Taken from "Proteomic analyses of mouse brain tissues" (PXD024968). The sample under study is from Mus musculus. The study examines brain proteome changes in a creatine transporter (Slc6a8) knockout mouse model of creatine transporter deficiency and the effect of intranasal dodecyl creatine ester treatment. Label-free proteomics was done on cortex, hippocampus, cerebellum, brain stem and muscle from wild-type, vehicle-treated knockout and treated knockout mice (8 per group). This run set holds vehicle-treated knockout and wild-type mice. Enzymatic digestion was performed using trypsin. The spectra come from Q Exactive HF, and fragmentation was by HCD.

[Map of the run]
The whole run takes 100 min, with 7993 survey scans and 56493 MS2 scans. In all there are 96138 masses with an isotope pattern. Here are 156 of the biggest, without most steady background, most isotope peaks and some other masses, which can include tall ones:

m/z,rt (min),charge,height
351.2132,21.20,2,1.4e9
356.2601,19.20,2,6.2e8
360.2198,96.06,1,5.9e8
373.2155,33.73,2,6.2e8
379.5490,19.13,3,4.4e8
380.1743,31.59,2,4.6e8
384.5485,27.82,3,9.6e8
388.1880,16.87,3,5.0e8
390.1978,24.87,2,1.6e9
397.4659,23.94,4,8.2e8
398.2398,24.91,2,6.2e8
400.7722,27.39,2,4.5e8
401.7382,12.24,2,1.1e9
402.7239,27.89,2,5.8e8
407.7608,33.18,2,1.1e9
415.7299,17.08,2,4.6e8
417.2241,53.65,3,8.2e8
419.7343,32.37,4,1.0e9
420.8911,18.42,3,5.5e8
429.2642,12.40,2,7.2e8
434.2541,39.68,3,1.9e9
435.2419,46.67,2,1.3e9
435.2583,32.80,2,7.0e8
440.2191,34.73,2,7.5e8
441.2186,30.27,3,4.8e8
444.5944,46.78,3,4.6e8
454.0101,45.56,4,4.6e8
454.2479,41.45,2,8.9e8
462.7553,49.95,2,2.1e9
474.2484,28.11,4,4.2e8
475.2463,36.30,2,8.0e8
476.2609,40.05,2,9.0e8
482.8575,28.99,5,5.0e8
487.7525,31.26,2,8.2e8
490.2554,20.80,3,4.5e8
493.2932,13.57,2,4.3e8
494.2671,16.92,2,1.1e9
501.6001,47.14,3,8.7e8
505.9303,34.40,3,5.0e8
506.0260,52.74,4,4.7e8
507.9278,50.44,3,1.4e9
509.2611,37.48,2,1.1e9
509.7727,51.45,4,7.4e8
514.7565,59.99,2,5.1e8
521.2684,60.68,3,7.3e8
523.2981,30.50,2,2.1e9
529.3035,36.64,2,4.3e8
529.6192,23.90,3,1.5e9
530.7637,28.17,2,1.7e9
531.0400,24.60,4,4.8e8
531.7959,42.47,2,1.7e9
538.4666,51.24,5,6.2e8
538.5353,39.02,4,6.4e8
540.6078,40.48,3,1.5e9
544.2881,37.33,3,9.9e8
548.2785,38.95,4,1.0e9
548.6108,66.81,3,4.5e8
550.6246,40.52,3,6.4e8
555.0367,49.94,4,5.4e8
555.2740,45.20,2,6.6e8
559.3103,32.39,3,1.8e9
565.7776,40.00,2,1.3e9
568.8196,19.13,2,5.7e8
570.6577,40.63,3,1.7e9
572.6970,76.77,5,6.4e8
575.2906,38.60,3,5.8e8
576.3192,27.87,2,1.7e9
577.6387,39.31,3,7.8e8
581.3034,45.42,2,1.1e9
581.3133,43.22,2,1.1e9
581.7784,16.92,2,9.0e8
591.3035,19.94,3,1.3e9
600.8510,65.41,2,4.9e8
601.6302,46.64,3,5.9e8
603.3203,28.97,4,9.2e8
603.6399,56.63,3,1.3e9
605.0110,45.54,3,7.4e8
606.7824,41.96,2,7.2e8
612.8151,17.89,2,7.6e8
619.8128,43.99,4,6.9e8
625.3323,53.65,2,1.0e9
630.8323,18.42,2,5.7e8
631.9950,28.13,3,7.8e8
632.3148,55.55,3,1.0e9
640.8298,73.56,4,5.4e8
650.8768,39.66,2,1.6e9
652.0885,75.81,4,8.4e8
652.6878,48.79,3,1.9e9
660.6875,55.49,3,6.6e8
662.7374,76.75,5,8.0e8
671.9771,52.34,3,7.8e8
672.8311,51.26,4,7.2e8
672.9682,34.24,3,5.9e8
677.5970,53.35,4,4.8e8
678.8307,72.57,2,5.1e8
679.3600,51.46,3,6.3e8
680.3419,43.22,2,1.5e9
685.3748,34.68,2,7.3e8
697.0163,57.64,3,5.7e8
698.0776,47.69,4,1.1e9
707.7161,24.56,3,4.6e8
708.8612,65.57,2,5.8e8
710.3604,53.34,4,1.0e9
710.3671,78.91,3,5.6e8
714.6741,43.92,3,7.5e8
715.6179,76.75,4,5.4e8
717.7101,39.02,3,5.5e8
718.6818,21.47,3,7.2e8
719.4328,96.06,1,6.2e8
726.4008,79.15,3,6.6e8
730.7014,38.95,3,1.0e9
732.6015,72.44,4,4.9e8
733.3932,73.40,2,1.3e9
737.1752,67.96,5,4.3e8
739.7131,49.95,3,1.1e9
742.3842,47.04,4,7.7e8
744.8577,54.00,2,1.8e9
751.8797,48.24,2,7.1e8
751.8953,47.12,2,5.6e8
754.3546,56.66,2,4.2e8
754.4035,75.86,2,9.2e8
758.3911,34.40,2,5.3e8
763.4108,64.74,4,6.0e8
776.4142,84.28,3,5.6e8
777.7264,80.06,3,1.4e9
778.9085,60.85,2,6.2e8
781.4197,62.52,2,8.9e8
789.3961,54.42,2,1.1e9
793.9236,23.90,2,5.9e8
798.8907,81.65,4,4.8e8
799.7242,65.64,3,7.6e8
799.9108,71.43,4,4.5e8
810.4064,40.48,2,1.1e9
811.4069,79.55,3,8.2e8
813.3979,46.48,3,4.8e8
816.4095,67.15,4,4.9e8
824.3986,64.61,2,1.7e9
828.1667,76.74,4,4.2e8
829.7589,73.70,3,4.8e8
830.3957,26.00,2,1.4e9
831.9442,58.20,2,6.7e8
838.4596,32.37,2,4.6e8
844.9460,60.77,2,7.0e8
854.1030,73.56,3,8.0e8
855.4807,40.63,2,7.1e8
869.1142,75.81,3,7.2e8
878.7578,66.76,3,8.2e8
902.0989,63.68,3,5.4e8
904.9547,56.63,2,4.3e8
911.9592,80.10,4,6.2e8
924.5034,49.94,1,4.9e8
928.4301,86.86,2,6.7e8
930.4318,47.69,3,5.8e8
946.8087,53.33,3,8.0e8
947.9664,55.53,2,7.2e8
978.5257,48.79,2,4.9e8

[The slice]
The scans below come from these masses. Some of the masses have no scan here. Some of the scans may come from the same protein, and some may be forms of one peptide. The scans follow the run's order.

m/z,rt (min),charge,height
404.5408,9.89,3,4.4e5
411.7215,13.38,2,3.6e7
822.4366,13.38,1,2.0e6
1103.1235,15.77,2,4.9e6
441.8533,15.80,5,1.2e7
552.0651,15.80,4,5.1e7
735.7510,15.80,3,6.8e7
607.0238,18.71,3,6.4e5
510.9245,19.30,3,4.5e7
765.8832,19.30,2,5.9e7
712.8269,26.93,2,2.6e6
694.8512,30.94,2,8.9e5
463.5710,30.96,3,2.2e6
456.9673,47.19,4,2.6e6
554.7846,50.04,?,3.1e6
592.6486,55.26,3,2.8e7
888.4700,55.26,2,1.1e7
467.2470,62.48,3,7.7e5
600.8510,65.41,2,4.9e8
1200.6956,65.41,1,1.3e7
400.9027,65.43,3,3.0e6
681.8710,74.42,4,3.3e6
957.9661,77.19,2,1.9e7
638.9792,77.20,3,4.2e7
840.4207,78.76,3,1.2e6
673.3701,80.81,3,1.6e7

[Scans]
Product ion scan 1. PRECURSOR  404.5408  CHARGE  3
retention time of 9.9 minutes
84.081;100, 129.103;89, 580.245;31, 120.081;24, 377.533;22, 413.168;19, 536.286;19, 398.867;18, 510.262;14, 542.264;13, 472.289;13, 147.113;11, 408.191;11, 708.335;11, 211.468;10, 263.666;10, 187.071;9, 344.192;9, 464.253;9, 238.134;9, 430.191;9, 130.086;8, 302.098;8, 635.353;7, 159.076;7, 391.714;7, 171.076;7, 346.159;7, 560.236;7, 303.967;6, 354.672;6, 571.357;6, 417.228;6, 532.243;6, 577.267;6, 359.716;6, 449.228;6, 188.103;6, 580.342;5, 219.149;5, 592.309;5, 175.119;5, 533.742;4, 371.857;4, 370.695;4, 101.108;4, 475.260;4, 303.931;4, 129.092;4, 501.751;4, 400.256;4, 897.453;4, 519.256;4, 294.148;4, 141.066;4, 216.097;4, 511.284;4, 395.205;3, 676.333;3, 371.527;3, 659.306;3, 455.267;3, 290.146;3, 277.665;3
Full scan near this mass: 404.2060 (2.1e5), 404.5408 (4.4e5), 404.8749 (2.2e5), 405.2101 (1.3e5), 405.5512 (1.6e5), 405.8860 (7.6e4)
Rank 1: KGEDFVKNM(ox)K
Confidence: 0.99
Could also be: none close
Source protein: Malate dehydrogenase, mitochondrial (Mdh2, P08249)
Ions assigned:
84.081;100 [imm(K-17)], 129.103;89 [y(1)-18], 580.245;31 [?], 120.081;24 [imm(F)], 377.533;22 [?], 413.168;19 [b(4)-17], 536.286;19 [y(4)], 398.867;18 [prec-17^3], 510.262;14 [y(9)-64^2], 542.264;13 [y(9)^2], 472.289;13 [y(4)-64], 147.113;11 [y(1)], 408.191;11 [y(3)], 708.335;11 [?], 211.468;10 [?], 263.666;10 [?], 187.071;9 [?], 344.192;9 [y(3)-64], 464.253;9 [?], 238.134;9 [?], 430.191;9 [b(4)], 130.086;8 [y(1)-17], 302.098;8 [internal GED], 635.353;7 [y(5)], 159.076;7 [?], 391.714;7 [y(6)^2], 171.076;7 [?], 346.159;7 [?], 560.236;7 [b(5)-17], 303.967;6 [?], 354.672;6 [?], 571.357;6 [y(5)-64], 417.228;6 [y(7)-64^2], 532.243;6 [?], 577.267;6 [b(5)], 359.716;6 [y(6)-64^2], 449.228;6 [y(7)^2], 188.103;6 [?], 580.342;5 [?], 219.149;5 [?], 592.309;5 [?], 175.119;5 [?], 533.742;4 [y(9)-17^2], 371.857;4 [?], 370.695;4 [?], 101.108;4 [a(1)], 475.260;4 [?], 303.931;4 [?], 129.092;4 [?], 501.751;4 [?], 400.256;4 [?], 897.453;4 [y(7)], 519.256;4 [y(4)-17], 294.148;4 [y(2)], 141.066;4 [?], 216.097;4 [?], 511.284;4 [?], 395.205;3 [?], 676.333;3 [b(6)], 371.527;3 [?], 659.306;3 [b(6)-17], 455.267;3 [?], 290.146;3 [?], 277.665;3 [?]

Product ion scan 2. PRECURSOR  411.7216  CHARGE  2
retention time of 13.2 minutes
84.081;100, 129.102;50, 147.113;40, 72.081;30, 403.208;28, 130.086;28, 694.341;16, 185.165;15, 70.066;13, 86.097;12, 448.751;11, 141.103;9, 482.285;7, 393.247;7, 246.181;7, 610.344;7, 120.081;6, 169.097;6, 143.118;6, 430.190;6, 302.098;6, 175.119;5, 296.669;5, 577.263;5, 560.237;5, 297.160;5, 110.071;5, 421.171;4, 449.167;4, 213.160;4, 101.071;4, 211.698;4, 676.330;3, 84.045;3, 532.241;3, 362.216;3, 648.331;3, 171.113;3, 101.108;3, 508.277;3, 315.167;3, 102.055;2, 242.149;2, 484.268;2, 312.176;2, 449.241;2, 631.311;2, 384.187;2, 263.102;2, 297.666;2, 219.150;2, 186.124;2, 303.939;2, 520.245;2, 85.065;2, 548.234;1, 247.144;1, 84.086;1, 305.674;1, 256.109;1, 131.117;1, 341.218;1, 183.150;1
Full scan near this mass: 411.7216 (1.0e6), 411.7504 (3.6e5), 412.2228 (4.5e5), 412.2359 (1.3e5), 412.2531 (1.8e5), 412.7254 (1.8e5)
Compared with scan 1, the neutral mass is about 389.17 Da lighter. The peaks in common include that scan's b(4), b(5), b(6) and y(1). Shifted by that mass: scan 1's y(5) to 246.181 (y(2) here), y(7) to 508.277 (y(4) here).
Rank 1: KGEDFVK
Confidence: 0.99
Could also be: none close
Source protein: Malate dehydrogenase, mitochondrial (Mdh2, P08249)
Ions assigned:
84.081;100 [imm(K-17)], 129.102;50 [y(1)-18], 147.113;40 [y(1)], 72.081;30 [imm(V)], 403.208;28 [prec-17^2], 130.086;28 [y(1)-17], 694.341;16 [y(6)], 185.165;15 [?], 70.066;13 [?], 86.097;12 [?], 448.751;11 [?], 141.103;9 [?], 482.285;7 [?], 393.247;7 [y(3)], 246.181;7 [y(2)], 610.344;7 [?], 120.081;6 [imm(F)], 169.097;6 [b(2)-17], 143.118;6 [?], 430.190;6 [b(4)], 302.098;6 [internal GED], 175.119;5 [?], 296.669;5 [?], 577.263;5 [b(5)], 560.237;5 [b(5)-17], 297.160;5 [?], 110.071;5 [?], 421.171;4 [?], 449.167;4 [internal GEDF], 213.160;4 [?], 101.071;4 [?], 211.698;4 [?], 676.330;3 [b(6)], 84.045;3 [imm(E-18)], 532.241;3 [?], 362.216;3 [?], 648.331;3 [a(6)], 171.113;3 [?], 101.108;3 [a(1)], 508.277;3 [y(4)], 315.167;3 [b(3)], 102.055;2 [imm(E)], 242.149;2 [?], 484.268;2 [?], 312.176;2 [?], 449.241;2 [?], 631.311;2 [?], 384.187;2 [?], 263.102;2 [?], 297.666;2 [?], 219.150;2 [?], 186.124;2 [b(2)], 303.939;2 [?], 520.245;2 [?], 85.065;2 [?], 548.234;1 [?], 247.144;1 [?], 84.086;1 [?], 305.674;1 [?], 256.109;1 [?], 131.117;1 [?], 341.218;1 [?], 183.150;1 [?]

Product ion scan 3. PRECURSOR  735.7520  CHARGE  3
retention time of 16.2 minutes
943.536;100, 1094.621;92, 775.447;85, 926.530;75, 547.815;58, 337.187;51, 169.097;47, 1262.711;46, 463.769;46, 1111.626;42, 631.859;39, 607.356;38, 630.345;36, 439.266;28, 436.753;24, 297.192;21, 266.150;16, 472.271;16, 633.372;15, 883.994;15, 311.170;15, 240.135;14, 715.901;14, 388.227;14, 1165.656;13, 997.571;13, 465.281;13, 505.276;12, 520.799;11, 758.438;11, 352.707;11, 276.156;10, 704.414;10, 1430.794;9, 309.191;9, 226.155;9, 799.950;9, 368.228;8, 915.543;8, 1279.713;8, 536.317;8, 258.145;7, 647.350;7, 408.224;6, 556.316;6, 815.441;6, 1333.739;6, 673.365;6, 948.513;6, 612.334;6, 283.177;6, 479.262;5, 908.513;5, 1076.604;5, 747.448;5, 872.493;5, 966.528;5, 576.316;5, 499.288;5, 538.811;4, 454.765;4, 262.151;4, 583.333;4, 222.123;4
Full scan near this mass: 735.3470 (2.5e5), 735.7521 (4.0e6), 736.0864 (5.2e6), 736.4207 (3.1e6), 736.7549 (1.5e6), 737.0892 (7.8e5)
Rank 1: KPAAAPAPAPAPAPAPAKPKEEK
Confidence: 0.99
Could also be: none close
Source protein: Myosin light chain 1/3, skeletal muscle isoform (Myl1, P05977)
Ions assigned:
943.536;100 [b(11)], 1094.621;92 [y(10)], 775.447;85 [b(9)], 926.530;75 [y(8)], 547.815;58 [y(10)^2], 337.187;51 [internal APAP], 169.097;47 [internal PA], 1262.711;46 [y(12)], 463.769;46 [y(8)^2], 1111.626;42 [b(13)], 631.859;39 [y(12)^2], 607.356;38 [b(7)], 630.345;36 [y(5)], 439.266;28 [b(5)], 436.753;24 [b(10)^2], 297.192;21 [b(3)], 266.150;16 [internal PAP], 472.271;16 [b(11)^2], 633.372;15 [?], 883.994;15 [y(18)^2], 311.170;15 [internal PAAA], 240.135;14 [internal PAA], 715.901;14 [y(14)^2], 388.227;14 [b(9)^2], 1165.656;13 [y(11)], 997.571;13 [y(9)], 465.281;13 [internal PAPAK], 505.276;12 [internal PAPAPA], 520.799;11 [b(12)^2], 758.438;11 [y(6)], 352.707;11 [b(8)^2], 276.156;10 [y(2)], 704.414;10 [b(8)], 1430.794;9 [y(14)], 309.191;9 [?], 226.155;9 [b(2)], 799.950;9 [y(16)^2], 368.228;8 [b(4)], 915.543;8 [a(11)], 1279.713;8 [b(15)], 536.317;8 [b(6)], 258.145;7 [y(2)-18], 647.350;7 [?], 408.224;6 [internal PAAAP], 556.316;6 [b(13)^2], 815.441;6 [?], 1333.739;6 [y(13)], 673.365;6 [?], 948.513;6 [?], 612.334;6 [y(5)-18], 283.177;6 [?], 479.262;5 [internal PAAAPA], 908.513;5 [y(8)-18], 1076.604;5 [y(10)-18], 747.448;5 [a(9)], 872.493;5 [b(10)], 966.528;5 [?], 576.316;5 [?], 499.288;5 [y(9)^2], 538.811;4 [y(10)-18^2], 454.765;4 [y(8)-18^2], 262.151;4 [?], 583.333;4 [y(11)^2], 222.123;4 [?]

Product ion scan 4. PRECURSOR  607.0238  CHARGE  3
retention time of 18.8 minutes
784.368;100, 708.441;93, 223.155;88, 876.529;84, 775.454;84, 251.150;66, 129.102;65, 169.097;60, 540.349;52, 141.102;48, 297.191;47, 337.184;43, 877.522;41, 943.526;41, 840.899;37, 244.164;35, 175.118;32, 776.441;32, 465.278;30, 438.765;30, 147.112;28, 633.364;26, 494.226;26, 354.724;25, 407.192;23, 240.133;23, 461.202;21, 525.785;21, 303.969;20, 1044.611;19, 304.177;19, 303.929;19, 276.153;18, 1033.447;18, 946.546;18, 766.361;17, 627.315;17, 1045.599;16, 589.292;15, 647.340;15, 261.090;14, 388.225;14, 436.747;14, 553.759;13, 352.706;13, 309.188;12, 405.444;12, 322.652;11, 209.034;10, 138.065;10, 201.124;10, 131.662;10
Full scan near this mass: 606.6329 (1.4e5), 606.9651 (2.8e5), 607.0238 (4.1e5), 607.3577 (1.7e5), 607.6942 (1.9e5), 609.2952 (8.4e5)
Compared with scan 3, this peptide measures about 386.18 Da lighter. Shared peaks include that scan's b(3), b(8)^2, b(9), b(9)^2, b(10)^2 and b(11). Moved by the same mass, divided by the ion's charge: that scan's y(5) to 244.164 (y(2) here), y(8) to 540.349 (y(5) here), y(10) to 708.441 (y(7) here), y(10)^2 to 354.724 (y(7)^2 here), y(12) to 876.529 (y(9) here).
Rank 1: KPAAAPAPAPAPAPAPAKPK
Confidence: 0.99
Could also be: none close
Source protein: Myosin light chain 1/3, skeletal muscle isoform (Myl1, P05977)
Ions assigned:
784.368;100 [?], 708.441;93 [y(7)], 223.155;88 [?], 876.529;84 [y(9)], 775.454;84 [b(9)], 251.150;66 [?], 129.102;65 [y(1)-18], 169.097;60 [?], 540.349;52 [y(5)], 141.102;48 [?], 297.191;47 [b(3)], 337.184;43 [internal APAP], 877.522;41 [?], 943.526;41 [b(11)], 840.899;37 [?], 244.164;35 [y(2)], 175.118;32 [?], 776.441;32 [?], 465.278;30 [internal PAPAK], 438.765;30 [y(9)^2], 147.112;28 [y(1)], 633.364;26 [?], 494.226;26 [?], 354.724;25 [y(7)^2], 407.192;23 [?], 240.133;23 [internal PAA], 461.202;21 [?], 525.785;21 [?], 303.969;20 [?], 1044.611;19 [y(11)], 304.177;19 [b(7)^2], 303.929;19 [?], 276.153;18 [?], 1033.447;18 [?], 946.546;18 [?], 766.361;17 [?], 627.315;17 [?], 1045.599;16 [?], 589.292;15 [?], 647.340;15 [?], 261.090;14 [?], 388.225;14 [b(9)^2], 436.747;14 [b(10)^2], 553.759;13 [?], 352.706;13 [b(8)^2], 309.188;12 [?], 405.444;12 [?], 322.652;11 [?], 209.034;10 [?], 138.065;10 [?], 201.124;10 [?], 131.662;10 [?]

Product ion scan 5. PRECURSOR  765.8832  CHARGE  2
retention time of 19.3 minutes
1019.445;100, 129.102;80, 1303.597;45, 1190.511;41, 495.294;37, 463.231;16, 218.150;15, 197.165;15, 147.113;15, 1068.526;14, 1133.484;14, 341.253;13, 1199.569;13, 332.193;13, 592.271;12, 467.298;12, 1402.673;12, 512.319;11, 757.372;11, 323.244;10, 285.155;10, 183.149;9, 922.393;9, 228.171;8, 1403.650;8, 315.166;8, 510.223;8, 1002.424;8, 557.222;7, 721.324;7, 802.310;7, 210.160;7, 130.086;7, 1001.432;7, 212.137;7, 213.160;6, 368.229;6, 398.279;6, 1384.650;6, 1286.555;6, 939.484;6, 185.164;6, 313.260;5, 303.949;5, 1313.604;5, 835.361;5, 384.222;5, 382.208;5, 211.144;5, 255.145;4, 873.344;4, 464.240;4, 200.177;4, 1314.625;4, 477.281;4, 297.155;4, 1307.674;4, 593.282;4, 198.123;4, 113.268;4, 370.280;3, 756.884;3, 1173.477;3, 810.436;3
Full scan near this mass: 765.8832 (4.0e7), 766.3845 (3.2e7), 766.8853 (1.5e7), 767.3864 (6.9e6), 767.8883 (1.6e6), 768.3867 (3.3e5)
Rank 1: KVLGNPSNEEMNAK
Confidence: 0.99
Could also be: none close
Source protein: Myosin light chain 1/3, skeletal muscle isoform (Myl1, P05977)
Ions assigned:
1019.445;100 [y(9)], 129.102;80 [y(1)-18], 1303.597;45 [y(12)], 1190.511;41 [y(11)], 495.294;37 [b(5)-17], 463.231;16 [y(4)], 218.150;15 [y(2)], 197.165;15 [?], 147.113;15 [y(1)], 1068.526;14 [b(10)], 1133.484;14 [y(10)], 341.253;13 [b(3)], 1199.569;13 [b(11)], 332.193;13 [y(3)], 592.271;12 [y(5)], 467.298;12 [?], 1402.673;12 [y(13)], 512.319;11 [b(5)], 757.372;11 [prec-17^2], 323.244;10 [b(3)-18], 285.155;10 [internal LGN], 183.149;9 [?], 922.393;9 [y(8)], 228.171;8 [b(2)], 1403.650;8 [?], 315.166;8 [y(3)-17], 510.223;8 [y(9)^2], 1002.424;8 [y(9)-17], 557.222;7 [internal PSNEE], 721.324;7 [y(6)], 802.310;7 [?], 210.160;7 [b(2)-18], 130.086;7 [y(1)-17], 1001.432;7 [y(9)-18], 212.137;7 [?], 213.160;6 [internal VL], 368.229;6 [?], 398.279;6 [b(4)], 1384.650;6 [b(13)], 1286.555;6 [y(12)-17], 939.484;6 [b(9)], 185.164;6 [internal VL-28], 313.260;5 [a(3)], 303.949;5 [?], 1313.604;5 [b(12)], 835.361;5 [y(7)], 384.222;5 [internal VLGN], 382.208;5 [internal LGNP], 211.144;5 [b(2)-17], 255.145;4 [?], 873.344;4 [?], 464.240;4 [?], 200.177;4 [a(2)], 1314.625;4 [?], 477.281;4 [?], 297.155;4 [?], 1307.674;4 [?], 593.282;4 [?], 198.123;4 [?], 113.268;4 [?], 370.280;3 [a(4)], 756.884;3 [prec-18^2], 1173.477;3 [y(11)-17], 810.436;3 [b(8)]

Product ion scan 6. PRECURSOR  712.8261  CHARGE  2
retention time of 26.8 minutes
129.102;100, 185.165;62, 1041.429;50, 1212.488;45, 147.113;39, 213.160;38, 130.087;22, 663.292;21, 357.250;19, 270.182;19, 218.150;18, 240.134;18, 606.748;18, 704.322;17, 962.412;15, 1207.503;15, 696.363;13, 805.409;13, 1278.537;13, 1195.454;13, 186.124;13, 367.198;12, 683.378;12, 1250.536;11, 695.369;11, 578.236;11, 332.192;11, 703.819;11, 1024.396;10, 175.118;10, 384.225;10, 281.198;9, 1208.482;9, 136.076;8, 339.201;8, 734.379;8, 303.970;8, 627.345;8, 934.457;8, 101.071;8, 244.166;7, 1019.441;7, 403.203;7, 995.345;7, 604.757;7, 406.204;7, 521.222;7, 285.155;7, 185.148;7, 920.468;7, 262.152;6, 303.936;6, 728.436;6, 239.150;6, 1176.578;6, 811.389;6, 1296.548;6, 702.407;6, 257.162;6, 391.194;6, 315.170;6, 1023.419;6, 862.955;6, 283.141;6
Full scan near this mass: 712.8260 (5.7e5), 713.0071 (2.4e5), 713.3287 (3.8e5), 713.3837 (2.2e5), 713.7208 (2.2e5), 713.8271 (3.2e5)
Compared with scan 5, this peptide measures about 106.11 Da lighter. Shared peaks include scan 5's y(1), y(2) and y(3). Shifted by that mass: scan 5's b(10) to 962.412 (b(9) here), b(12) to 1207.503 (b(11) here), b(13) to 1278.537 (b(12) here).
Rank 1: VLGNPSNEEMNAK + a sodium ion in place of a proton (+21.982 Da) (site open)
Confidence: 0.90
Could also be: none close
Source protein: Myosin light chain 1/3, skeletal muscle isoform (Myl1, P05977)
Ions assigned:
129.102;100 [y(1)-18], 185.165;62 [a(2)], 1041.429;50 [y(9)], 1212.488;45 [y(11)], 147.113;39 [y(1)], 213.160;38 [b(2)], 130.087;22 [y(1)-17], 663.292;21 [y(12)^2], 357.250;19 [?], 270.182;19 [b(3)], 218.150;18 [y(2)], 240.134;18 [?], 606.748;18 [y(11)^2], 704.322;17 [prec-17^2], 962.412;15 [b(9)], 1207.503;15 [b(11)], 696.363;13 [?], 805.409;13 [?], 1278.537;13 [b(12)], 1195.454;13 [y(11)-17], 186.124;13 [?], 367.198;12 [b(4)-17], 683.378;12 [?], 1250.536;11 [a(12)], 695.369;11 [?], 578.236;11 [y(10)^2], 332.192;11 [y(3)], 703.819;11 [prec-18^2], 1024.396;10 [y(9)-17], 175.118;10 [?], 384.225;10 [b(4)], 281.198;9 [?], 1208.482;9 [?], 136.076;8 [?], 339.201;8 [?], 734.379;8 [?], 303.970;8 [?], 627.345;8 [?], 934.457;8 [?], 101.071;8 [?], 244.166;7 [?], 1019.441;7 [?], 403.203;7 [?], 995.345;7 [?], 604.757;7 [?], 406.204;7 [?], 521.222;7 [y(9)^2], 285.155;7 [internal LGN], 185.148;7 [?], 920.468;7 [?], 262.152;6 [?], 303.936;6 [?], 728.436;6 [?], 239.150;6 [?], 1176.578;6 [?], 811.389;6 [b(8)], 1296.548;6 [?], 702.407;6 [?], 257.162;6 [?], 391.194;6 [?], 315.170;6 [y(3)-17], 1023.419;6 [y(9)-18], 862.955;6 [?], 283.141;6 [?]

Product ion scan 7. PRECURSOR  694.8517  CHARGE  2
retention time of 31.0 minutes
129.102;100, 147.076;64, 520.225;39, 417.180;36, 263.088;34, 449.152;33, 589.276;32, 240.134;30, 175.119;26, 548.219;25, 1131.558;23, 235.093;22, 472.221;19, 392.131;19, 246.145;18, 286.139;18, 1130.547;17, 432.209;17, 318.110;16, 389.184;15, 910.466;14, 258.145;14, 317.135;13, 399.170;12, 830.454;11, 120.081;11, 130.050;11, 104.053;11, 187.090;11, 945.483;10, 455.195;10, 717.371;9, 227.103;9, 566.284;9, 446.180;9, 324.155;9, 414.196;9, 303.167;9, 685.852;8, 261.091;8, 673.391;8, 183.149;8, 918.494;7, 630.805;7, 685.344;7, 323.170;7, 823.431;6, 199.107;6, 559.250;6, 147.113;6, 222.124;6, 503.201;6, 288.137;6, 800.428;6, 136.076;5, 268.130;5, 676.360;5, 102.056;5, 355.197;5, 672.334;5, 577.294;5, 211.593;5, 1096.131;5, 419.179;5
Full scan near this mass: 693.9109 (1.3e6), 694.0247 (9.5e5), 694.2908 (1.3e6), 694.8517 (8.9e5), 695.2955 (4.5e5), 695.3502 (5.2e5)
Rank 1: KEWDLKPMADR
Confidence: 0.99
Could also be: none close
Source protein: Delta-1-pyrroline-5-carboxylate dehydrogenase, mitochondrial (Aldh4a1, Q8CHT0)
Ions assigned:
129.102;100 [?], 147.076;64 [?], 520.225;39 [?], 417.180;36 [?], 263.088;34 [?], 449.152;33 [?], 589.276;32 [y(5)], 240.134;30 [b(2)-18], 175.119;26 [y(1)], 548.219;25 [?], 1131.558;23 [y(9)], 235.093;22 [?], 472.221;19 [?], 392.131;19 [?], 246.145;18 [?], 286.139;18 [y(5)-18^2], 1130.547;17 [?], 432.209;17 [?], 318.110;16 [internal MAD], 389.184;15 [?], 910.466;14 [?], 258.145;14 [b(2)], 317.135;13 [?], 399.170;12 [?], 830.454;11 [y(7)], 120.081;11 [?], 130.050;11 [?], 104.053;11 [imm(M)], 187.090;11 [?], 945.483;10 [y(8)], 455.195;10 [?], 717.371;9 [y(6)], 227.103;9 [?], 566.284;9 [y(9)^2], 446.180;9 [?], 324.155;9 [?], 414.196;9 [?], 303.167;9 [?], 685.852;8 [prec-18^2], 261.091;8 [?], 673.391;8 [?], 183.149;8 [?], 918.494;7 [?], 630.805;7 [y(10)^2], 685.344;7 [?], 323.170;7 [?], 823.431;6 [?], 199.107;6 [?], 559.250;6 [b(4)], 147.113;6 [?], 222.124;6 [?], 503.201;6 [?], 288.137;6 [?], 800.428;6 [b(6)], 136.076;5 [?], 268.130;5 [?], 676.360;5 [?], 102.056;5 [imm(E)], 355.197;5 [?], 672.334;5 [b(5)], 577.294;5 [?], 211.593;5 [?], 1096.131;5 [?], 419.179;5 [?]

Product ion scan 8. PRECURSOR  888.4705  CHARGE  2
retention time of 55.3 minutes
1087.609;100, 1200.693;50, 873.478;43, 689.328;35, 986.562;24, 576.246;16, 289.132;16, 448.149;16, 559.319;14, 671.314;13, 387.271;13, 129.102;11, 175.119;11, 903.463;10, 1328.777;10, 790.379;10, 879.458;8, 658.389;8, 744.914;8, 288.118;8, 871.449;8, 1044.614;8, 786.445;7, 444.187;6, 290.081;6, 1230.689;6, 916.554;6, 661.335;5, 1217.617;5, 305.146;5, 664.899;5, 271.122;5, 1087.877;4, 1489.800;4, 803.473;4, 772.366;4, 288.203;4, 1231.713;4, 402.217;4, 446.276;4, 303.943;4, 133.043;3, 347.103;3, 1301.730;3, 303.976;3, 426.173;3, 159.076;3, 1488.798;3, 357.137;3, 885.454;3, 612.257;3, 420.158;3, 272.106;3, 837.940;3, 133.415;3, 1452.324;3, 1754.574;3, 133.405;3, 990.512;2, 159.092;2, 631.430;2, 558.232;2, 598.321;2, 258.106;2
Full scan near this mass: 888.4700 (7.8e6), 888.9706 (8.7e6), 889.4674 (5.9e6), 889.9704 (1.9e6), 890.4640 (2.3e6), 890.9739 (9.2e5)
Rank 1: TGEC(cam)KITLSQVGDVLR
Confidence: 0.99
Could also be: none close
Source protein: Myosin light chain 1/3, skeletal muscle isoform (Myl1, P05977)
Ions assigned:
1087.609;100 [y(10)], 1200.693;50 [y(11)], 873.478;43 [y(8)], 689.328;35 [b(6)], 986.562;24 [y(9)], 576.246;16 [b(5)], 289.132;16 [internal C(cam)K], 448.149;16 [b(4)], 559.319;14 [y(5)], 671.314;13 [b(6)-18], 387.271;13 [y(3)], 129.102;11 [?], 175.119;11 [y(1)], 903.463;10 [b(8)], 1328.777;10 [y(12)], 790.379;10 [b(7)], 879.458;8 [prec-18^2], 658.389;8 [y(6)], 744.914;8 [y(13)^2], 288.118;8 [b(3)], 871.449;8 [?], 1044.614;8 [?], 786.445;7 [y(7)], 444.187;6 [?], 290.081;6 [internal EC(cam)], 1230.689;6 [?], 916.554;6 [?], 661.335;5 [a(6)], 1217.617;5 [b(11)], 305.146;5 [?], 664.899;5 [y(12)^2], 271.122;5 [?], 1087.877;4 [?], 1489.800;4 [?], 803.473;4 [?], 772.366;4 [b(7)-18], 288.203;4 [y(2)], 1231.713;4 [?], 402.217;4 [internal C(cam)KI], 446.276;4 [?], 303.943;4 [?], 133.043;3 [imm(C(cam))], 347.103;3 [internal GEC(cam)], 1301.730;3 [?], 303.976;3 [?], 426.173;3 [?], 159.076;3 [b(2)], 1488.798;3 [?], 357.137;3 [?], 885.454;3 [b(8)-18], 612.257;3 [?], 420.158;3 [?], 272.106;3 [?], 837.940;3 [y(15)^2], 133.415;3 [?], 1452.324;3 [?], 1754.574;3 [?], 133.405;3 [?], 990.512;2 [?], 159.092;2 [?], 631.430;2 [?], 558.232;2 [b(5)-18], 598.321;2 [?], 258.106;2 [?]

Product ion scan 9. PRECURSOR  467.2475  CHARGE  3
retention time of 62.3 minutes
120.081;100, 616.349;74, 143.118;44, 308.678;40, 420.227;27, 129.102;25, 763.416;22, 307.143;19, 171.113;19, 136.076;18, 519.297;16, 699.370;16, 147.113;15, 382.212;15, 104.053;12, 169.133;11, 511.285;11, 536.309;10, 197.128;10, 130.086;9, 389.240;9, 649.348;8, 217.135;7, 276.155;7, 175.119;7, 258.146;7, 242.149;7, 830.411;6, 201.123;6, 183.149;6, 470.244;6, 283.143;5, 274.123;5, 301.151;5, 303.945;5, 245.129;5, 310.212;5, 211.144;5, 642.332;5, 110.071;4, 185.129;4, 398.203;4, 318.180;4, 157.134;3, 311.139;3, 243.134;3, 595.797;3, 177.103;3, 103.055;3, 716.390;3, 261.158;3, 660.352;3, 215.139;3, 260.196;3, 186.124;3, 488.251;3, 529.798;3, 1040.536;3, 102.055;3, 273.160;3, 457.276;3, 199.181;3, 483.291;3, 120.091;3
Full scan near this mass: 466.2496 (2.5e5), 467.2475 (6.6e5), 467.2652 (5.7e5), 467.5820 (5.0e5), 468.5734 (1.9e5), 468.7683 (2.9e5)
Rank 1: unknown
Some peaks fit a peptide that may have been co-isolated: GIFPVLC(cam)K, 2+, precursor 467.26. Ions: y(1) = 147.113, b(2) = 171.113, y(2) = 307.143, b(3) = 318.180, y(3) = 420.227, y(4) = 519.297, y(5) = 616.349, y(6) = 763.416

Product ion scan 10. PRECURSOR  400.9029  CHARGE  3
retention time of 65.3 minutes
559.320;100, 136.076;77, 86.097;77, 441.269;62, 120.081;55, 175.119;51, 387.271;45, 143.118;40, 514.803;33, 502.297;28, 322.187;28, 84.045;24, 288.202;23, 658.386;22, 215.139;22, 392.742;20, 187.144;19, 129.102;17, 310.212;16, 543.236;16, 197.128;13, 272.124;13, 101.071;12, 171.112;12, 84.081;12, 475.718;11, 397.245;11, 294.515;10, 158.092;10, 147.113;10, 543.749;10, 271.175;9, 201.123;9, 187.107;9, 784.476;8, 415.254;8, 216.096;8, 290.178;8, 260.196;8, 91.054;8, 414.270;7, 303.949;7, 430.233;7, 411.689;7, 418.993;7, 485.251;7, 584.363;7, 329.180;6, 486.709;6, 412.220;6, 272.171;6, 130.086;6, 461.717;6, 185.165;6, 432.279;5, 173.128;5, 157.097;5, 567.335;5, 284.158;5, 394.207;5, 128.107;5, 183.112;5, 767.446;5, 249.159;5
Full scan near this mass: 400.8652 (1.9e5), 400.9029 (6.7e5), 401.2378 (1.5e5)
Relative to scan 8, the neutral mass is about 575.24 Da lighter. Shared peaks include scan 8's y(1), y(2), y(3), y(5) and y(6). Moved by the same mass: that scan's b(7) to 215.139 (b(2) here).
Rank 1: ITLSQVGDVLR
Confidence: 0.99
Could also be: none close
Source protein: Myosin light chain 1/3, skeletal muscle isoform (Myl1, P05977)
Ions assigned:
559.320;100 [y(5)], 136.076;77 [?], 86.097;77 [imm(L/I)], 441.269;62 [?], 120.081;55 [?], 175.119;51 [y(1)], 387.271;45 [y(3)], 143.118;40 [?], 514.803;33 [?], 502.297;28 [y(4)], 322.187;28 [?], 84.045;24 [imm(Q-17)], 288.202;23 [y(2)], 658.386;22 [y(6)], 215.139;22 [b(2)], 392.742;20 [?], 187.144;19 [a(2)], 129.102;17 [internal VG-28], 310.212;16 [b(3)-18], 543.236;16 [?], 197.128;13 [b(2)-18], 272.124;13 [internal VGD], 101.071;12 [imm(Q)], 171.112;12 [?], 84.081;12 [?], 475.718;11 [?], 397.245;11 [b(4)-18], 294.515;10 [?], 158.092;10 [y(1)-17], 147.113;10 [?], 543.749;10 [?], 271.175;9 [y(2)-17], 201.123;9 [internal LS], 187.107;9 [?], 784.476;8 [?], 415.254;8 [b(4)], 216.096;8 [internal SQ], 290.178;8 [?], 260.196;8 [?], 91.054;8 [?], 414.270;7 [?], 303.949;7 [?], 430.233;7 [?], 411.689;7 [?], 418.993;7 [?], 485.251;7 [?], 584.363;7 [?], 329.180;6 [internal LSQ], 486.709;6 [?], 412.220;6 [?], 272.171;6 [?], 130.086;6 [?], 461.717;6 [?], 185.165;6 [?], 432.279;5 [?], 173.128;5 [internal LS-28], 157.097;5 [internal VG], 567.335;5 [?], 284.158;5 [?], 394.207;5 [?], 128.107;5 [?], 183.112;5 [internal LS-18], 767.446;5 [?], 249.159;5 [?]

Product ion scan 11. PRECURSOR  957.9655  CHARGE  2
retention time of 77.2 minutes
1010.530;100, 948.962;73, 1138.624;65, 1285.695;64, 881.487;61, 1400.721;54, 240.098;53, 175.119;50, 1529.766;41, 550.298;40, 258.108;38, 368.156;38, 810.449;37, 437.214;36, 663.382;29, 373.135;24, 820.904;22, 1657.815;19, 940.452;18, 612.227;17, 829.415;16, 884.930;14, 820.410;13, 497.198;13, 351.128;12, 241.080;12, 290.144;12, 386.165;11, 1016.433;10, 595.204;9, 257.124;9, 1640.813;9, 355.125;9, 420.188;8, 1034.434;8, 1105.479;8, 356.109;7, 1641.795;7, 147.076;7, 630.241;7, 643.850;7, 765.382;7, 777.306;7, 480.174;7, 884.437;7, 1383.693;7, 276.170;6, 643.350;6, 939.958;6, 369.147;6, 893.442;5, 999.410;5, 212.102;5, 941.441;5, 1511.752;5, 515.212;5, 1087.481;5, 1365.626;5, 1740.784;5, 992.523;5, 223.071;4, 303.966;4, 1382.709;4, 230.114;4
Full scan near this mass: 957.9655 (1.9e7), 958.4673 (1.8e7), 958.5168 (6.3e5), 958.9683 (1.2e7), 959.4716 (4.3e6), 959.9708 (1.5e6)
Rank 1: EQQEDFKEAFLLFDR
Confidence: 0.99
Could also be: none close
Source protein: Myosin light chain 1/3, skeletal muscle isoform (Myl1, P05977)
Ions assigned:
1010.530;100 [y(8)], 948.962;73 [prec-18^2], 1138.624;65 [y(9)], 1285.695;64 [y(10)], 881.487;61 [y(7)], 1400.721;54 [y(11)], 240.098;53 [b(2)-18], 175.119;50 [y(1)], 1529.766;41 [y(12)], 550.298;40 [y(4)], 258.108;38 [b(2)], 368.156;38 [b(3)-18], 810.449;37 [y(6)], 437.214;36 [y(3)], 663.382;29 [y(5)], 373.135;24 [internal QED], 820.904;22 [y(13)-17^2], 1657.815;19 [y(13)], 940.452;18 [?], 612.227;17 [b(5)-18], 829.415;16 [y(13)^2], 884.930;14 [y(14)-17^2], 820.410;13 [y(13)-18^2], 497.198;13 [b(4)-18], 351.128;12 [?], 241.080;12 [b(2)-17], 290.144;12 [y(2)], 386.165;11 [b(3)], 1016.433;10 [b(8)-18], 595.204;9 [?], 257.124;9 [internal QQ], 1640.813;9 [?], 355.125;9 [internal QED-18], 420.188;8 [y(3)-17], 1034.434;8 [b(8)], 1105.479;8 [b(9)], 356.109;7 [?], 1641.795;7 [?], 147.076;7 [?], 630.241;7 [b(5)], 643.850;7 [y(10)^2 13C], 765.382;7 [y(12)^2], 777.306;7 [b(6)], 480.174;7 [?], 884.437;7 [y(14)-18^2], 1383.693;7 [y(11)-17], 276.170;6 [internal FK], 643.350;6 [y(10)^2], 939.958;6 [?], 369.147;6 [?], 893.442;5 [y(14)^2], 999.410;5 [?], 212.102;5 [?], 941.441;5 [?], 1511.752;5 [y(12)-18], 515.212;5 [b(4)], 1087.481;5 [?], 1365.626;5 [b(11)], 1740.784;5 [?], 992.523;5 [y(8)-18], 223.071;4 [?], 303.966;4 [?], 1382.709;4 [y(11)-18], 230.114;4 [a(2)]

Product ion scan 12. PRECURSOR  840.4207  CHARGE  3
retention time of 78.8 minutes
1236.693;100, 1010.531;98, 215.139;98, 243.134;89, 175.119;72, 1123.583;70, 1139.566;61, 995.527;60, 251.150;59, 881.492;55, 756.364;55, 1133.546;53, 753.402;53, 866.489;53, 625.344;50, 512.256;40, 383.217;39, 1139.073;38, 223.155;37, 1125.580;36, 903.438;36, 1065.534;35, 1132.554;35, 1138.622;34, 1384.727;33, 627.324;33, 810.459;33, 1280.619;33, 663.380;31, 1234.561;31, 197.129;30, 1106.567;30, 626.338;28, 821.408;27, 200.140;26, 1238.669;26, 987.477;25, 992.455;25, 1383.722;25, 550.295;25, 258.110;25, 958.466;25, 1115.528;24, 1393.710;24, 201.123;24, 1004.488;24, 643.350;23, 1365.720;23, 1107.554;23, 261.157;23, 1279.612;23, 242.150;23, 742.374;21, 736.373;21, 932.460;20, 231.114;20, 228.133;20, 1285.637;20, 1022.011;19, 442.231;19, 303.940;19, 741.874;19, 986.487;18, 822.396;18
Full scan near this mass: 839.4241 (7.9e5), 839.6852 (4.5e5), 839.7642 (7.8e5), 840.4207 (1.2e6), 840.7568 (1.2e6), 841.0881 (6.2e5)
Compared with scan 11, this peptide measures about 604.32 Da heavier. Recurring here: scan 11's y(1), y(4), y(5), y(6), y(7), y(8), y(9) and y(10)^2. Shifted by that mass: that scan's b(5) to 1234.561 (b(10) here).
Rank 1: IEFSKEQQEDFKEAFLLFDR
Confidence: 0.99
Could also be: none close
Source protein: Myosin light chain 1/3, skeletal muscle isoform (Myl1, P05977)
Ions assigned:
1236.693;100 [?], 1010.531;98 [y(8)], 215.139;98 [a(2)], 243.134;89 [b(2)], 175.119;72 [y(1)], 1123.583;70 [?], 1139.566;61 [y(18)^2 13C], 995.527;60 [?], 251.150;59 [?], 881.492;55 [y(7)], 756.364;55 [?], 1133.546;53 [?], 753.402;53 [?], 866.489;53 [?], 625.344;50 [?], 512.256;40 [?], 383.217;39 [?], 1139.073;38 [y(18)^2], 223.155;37 [?], 1125.580;36 [?], 903.438;36 [?], 1065.534;35 [y(17)^2], 1132.554;35 [?], 1138.622;34 [y(9)], 1384.727;33 [y(11)-17 13C], 627.324;33 [?], 810.459;33 [y(6)], 1280.619;33 [?], 663.380;31 [y(5)], 1234.561;31 [b(10)], 197.129;30 [?], 1106.567;30 [b(18)-18^2], 626.338;28 [?], 821.408;27 [?], 200.140;26 [?], 1238.669;26 [?], 987.477;25 [?], 992.455;25 [?], 1383.722;25 [y(11)-17], 550.295;25 [y(4)], 258.110;25 [?], 958.466;25 [?], 1115.528;24 [?], 1393.710;24 [?], 201.123;24 [?], 1004.488;24 [?], 643.350;23 [y(10)^2], 1365.720;23 [?], 1107.554;23 [?], 261.157;23 [?], 1279.612;23 [?], 242.150;23 [?], 742.374;21 [?], 736.373;21 [?], 932.460;20 [?], 231.114;20 [?], 228.133;20 [?], 1285.637;20 [?], 1022.011;19 [y(16)^2], 442.231;19 [?], 303.940;19 [?], 741.874;19 [?], 986.487;18 [?], 822.396;18 [?]
Another precursor seems to contribute: HLNYVEFTQFLQELQLEHAR, 3+, precursor 839.10. Ions: b(2) = 251.150, y(3) = 383.217, y(4) = 512.256, y(5) = 625.344, b(5) = 627.324, y(6) = 753.402, b(6) = 756.364, y(7) = 866.489, b(7) = 903.438, y(8) = 995.527, b(8) = 1004.488, y(9) = 1123.583, b(10) = 1279.612

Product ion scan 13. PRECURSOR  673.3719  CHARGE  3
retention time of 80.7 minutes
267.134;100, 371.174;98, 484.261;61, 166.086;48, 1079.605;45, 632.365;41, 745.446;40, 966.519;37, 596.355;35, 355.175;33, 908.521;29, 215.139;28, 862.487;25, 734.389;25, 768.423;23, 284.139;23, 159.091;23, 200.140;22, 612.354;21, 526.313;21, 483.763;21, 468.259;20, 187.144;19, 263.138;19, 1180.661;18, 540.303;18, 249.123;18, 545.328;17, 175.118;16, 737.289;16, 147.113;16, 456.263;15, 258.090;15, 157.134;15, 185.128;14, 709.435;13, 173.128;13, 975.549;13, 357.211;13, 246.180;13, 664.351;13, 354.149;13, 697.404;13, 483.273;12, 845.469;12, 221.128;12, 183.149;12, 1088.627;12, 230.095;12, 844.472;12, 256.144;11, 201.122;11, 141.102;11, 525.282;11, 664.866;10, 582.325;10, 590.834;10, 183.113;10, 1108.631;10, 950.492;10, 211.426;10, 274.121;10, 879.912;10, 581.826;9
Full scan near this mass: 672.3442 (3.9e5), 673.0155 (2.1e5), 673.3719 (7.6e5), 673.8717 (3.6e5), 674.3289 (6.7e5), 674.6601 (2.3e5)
Rank 1: MAASRLPPAALTLKQFM(ox)R
Confidence: 0.90
Could also be: none close
Source protein: LYR motif-containing protein 2 (Lyrm2, Q8R033)
Ions assigned:
267.134;100 [?], 371.174;98 [?], 484.261;61 [?], 166.086;48 [?], 1079.605;45 [b(11)], 632.365;41 [?], 745.446;40 [?], 966.519;37 [b(10)], 596.355;35 [?], 355.175;33 [?], 908.521;29 [y(16)^2], 215.139;28 [?], 862.487;25 [?], 734.389;25 [?], 768.423;23 [?], 284.139;23 [?], 159.091;23 [?], 200.140;22 [?], 612.354;21 [?], 526.313;21 [?], 483.763;21 [b(10)^2], 468.259;20 [?], 187.144;19 [?], 263.138;19 [?], 1180.661;18 [b(12)], 540.303;18 [b(11)^2], 249.123;18 [?], 545.328;17 [?], 175.118;16 [y(1)], 737.289;16 [?], 147.113;16 [?], 456.263;15 [?], 258.090;15 [?], 157.134;15 [?], 185.128;14 [?], 709.435;13 [?], 173.128;13 [?], 975.549;13 [?], 357.211;13 [?], 246.180;13 [?], 664.351;13 [?], 354.149;13 [?], 697.404;13 [?], 483.273;12 [?], 845.469;12 [?], 221.128;12 [?], 183.149;12 [?], 1088.627;12 [?], 230.095;12 [?], 844.472;12 [?], 256.144;11 [?], 201.122;11 [?], 141.102;11 [?], 525.282;11 [?], 664.866;10 [?], 582.325;10 [b(12)-17^2], 590.834;10 [b(12)^2], 183.113;10 [?], 1108.631;10 [?], 950.492;10 [?], 211.426;10 [?], 274.121;10 [b(3)], 879.912;10 [?], 581.826;9 [b(12)-18^2]
Another precursor seems to contribute: MTFENNVASLYLSGIEVK, 3+, precursor 672.34. Ions: y(1) = 147.113, y(2) = 246.180, y(5) = 545.328, y(6) = 632.365, b(6) = 737.289, y(7) = 745.446, y(10) = 1108.631

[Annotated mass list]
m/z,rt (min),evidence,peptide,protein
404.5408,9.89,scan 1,KGEDFVKNM(ox)K,Mdh2
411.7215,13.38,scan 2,KGEDFVK,Mdh2
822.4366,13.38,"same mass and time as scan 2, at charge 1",KGEDFVK,Mdh2
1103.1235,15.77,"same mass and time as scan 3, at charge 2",KPAAAPAPAPAPAPAPAKPKEEK,Myl1
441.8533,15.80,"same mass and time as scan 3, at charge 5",KPAAAPAPAPAPAPAPAKPKEEK,Myl1
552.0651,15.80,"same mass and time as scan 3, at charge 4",KPAAAPAPAPAPAPAPAKPKEEK,Myl1
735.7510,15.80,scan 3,KPAAAPAPAPAPAPAPAKPKEEK,Myl1
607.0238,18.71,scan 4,KPAAAPAPAPAPAPAPAKPK,Myl1
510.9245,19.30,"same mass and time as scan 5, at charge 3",KVLGNPSNEEMNAK,Myl1
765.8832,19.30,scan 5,KVLGNPSNEEMNAK,Myl1
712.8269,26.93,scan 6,"VLGNPSNEEMNAK and a sodium ion in place of a proton (+21.982 Da), position not fixed by the fragments",Myl1
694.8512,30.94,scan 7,KEWDLKPMADR,Aldh4a1
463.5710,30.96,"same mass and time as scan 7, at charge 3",KEWDLKPMADR,Aldh4a1
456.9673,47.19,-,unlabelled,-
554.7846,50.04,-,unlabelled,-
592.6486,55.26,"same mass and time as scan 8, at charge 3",TGEC(cam)KITLSQVGDVLR,Myl1
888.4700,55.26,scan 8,TGEC(cam)KITLSQVGDVLR,Myl1
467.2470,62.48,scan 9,unlabelled,-
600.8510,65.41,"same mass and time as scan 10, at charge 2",ITLSQVGDVLR,Myl1
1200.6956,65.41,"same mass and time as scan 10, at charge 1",ITLSQVGDVLR,Myl1
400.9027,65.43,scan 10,ITLSQVGDVLR,Myl1
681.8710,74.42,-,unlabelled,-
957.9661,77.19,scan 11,EQQEDFKEAFLLFDR,Myl1
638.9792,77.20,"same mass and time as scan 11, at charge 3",EQQEDFKEAFLLFDR,Myl1
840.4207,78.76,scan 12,IEFSKEQQEDFKEAFLLFDR,Myl1
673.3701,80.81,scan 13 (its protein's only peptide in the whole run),MAASRLPPAALTLKQFM(ox)R,Lyrm2 (rests on one peptide)

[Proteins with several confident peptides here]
- Scans 1 and 2: 2 peptides of Malate dehydrogenase, mitochondrial (Mdh2, P08249). These scans cover residues 329-338 of its 338 residues.
- Scans 3, 4, 5, 6, 8, 10, 11 and 12: 8 peptides of Myosin light chain 1/3, skeletal muscle isoform (Myl1, P05977). These scans cover residues 9-31, 39-74 and 87-100 of its 188 residues.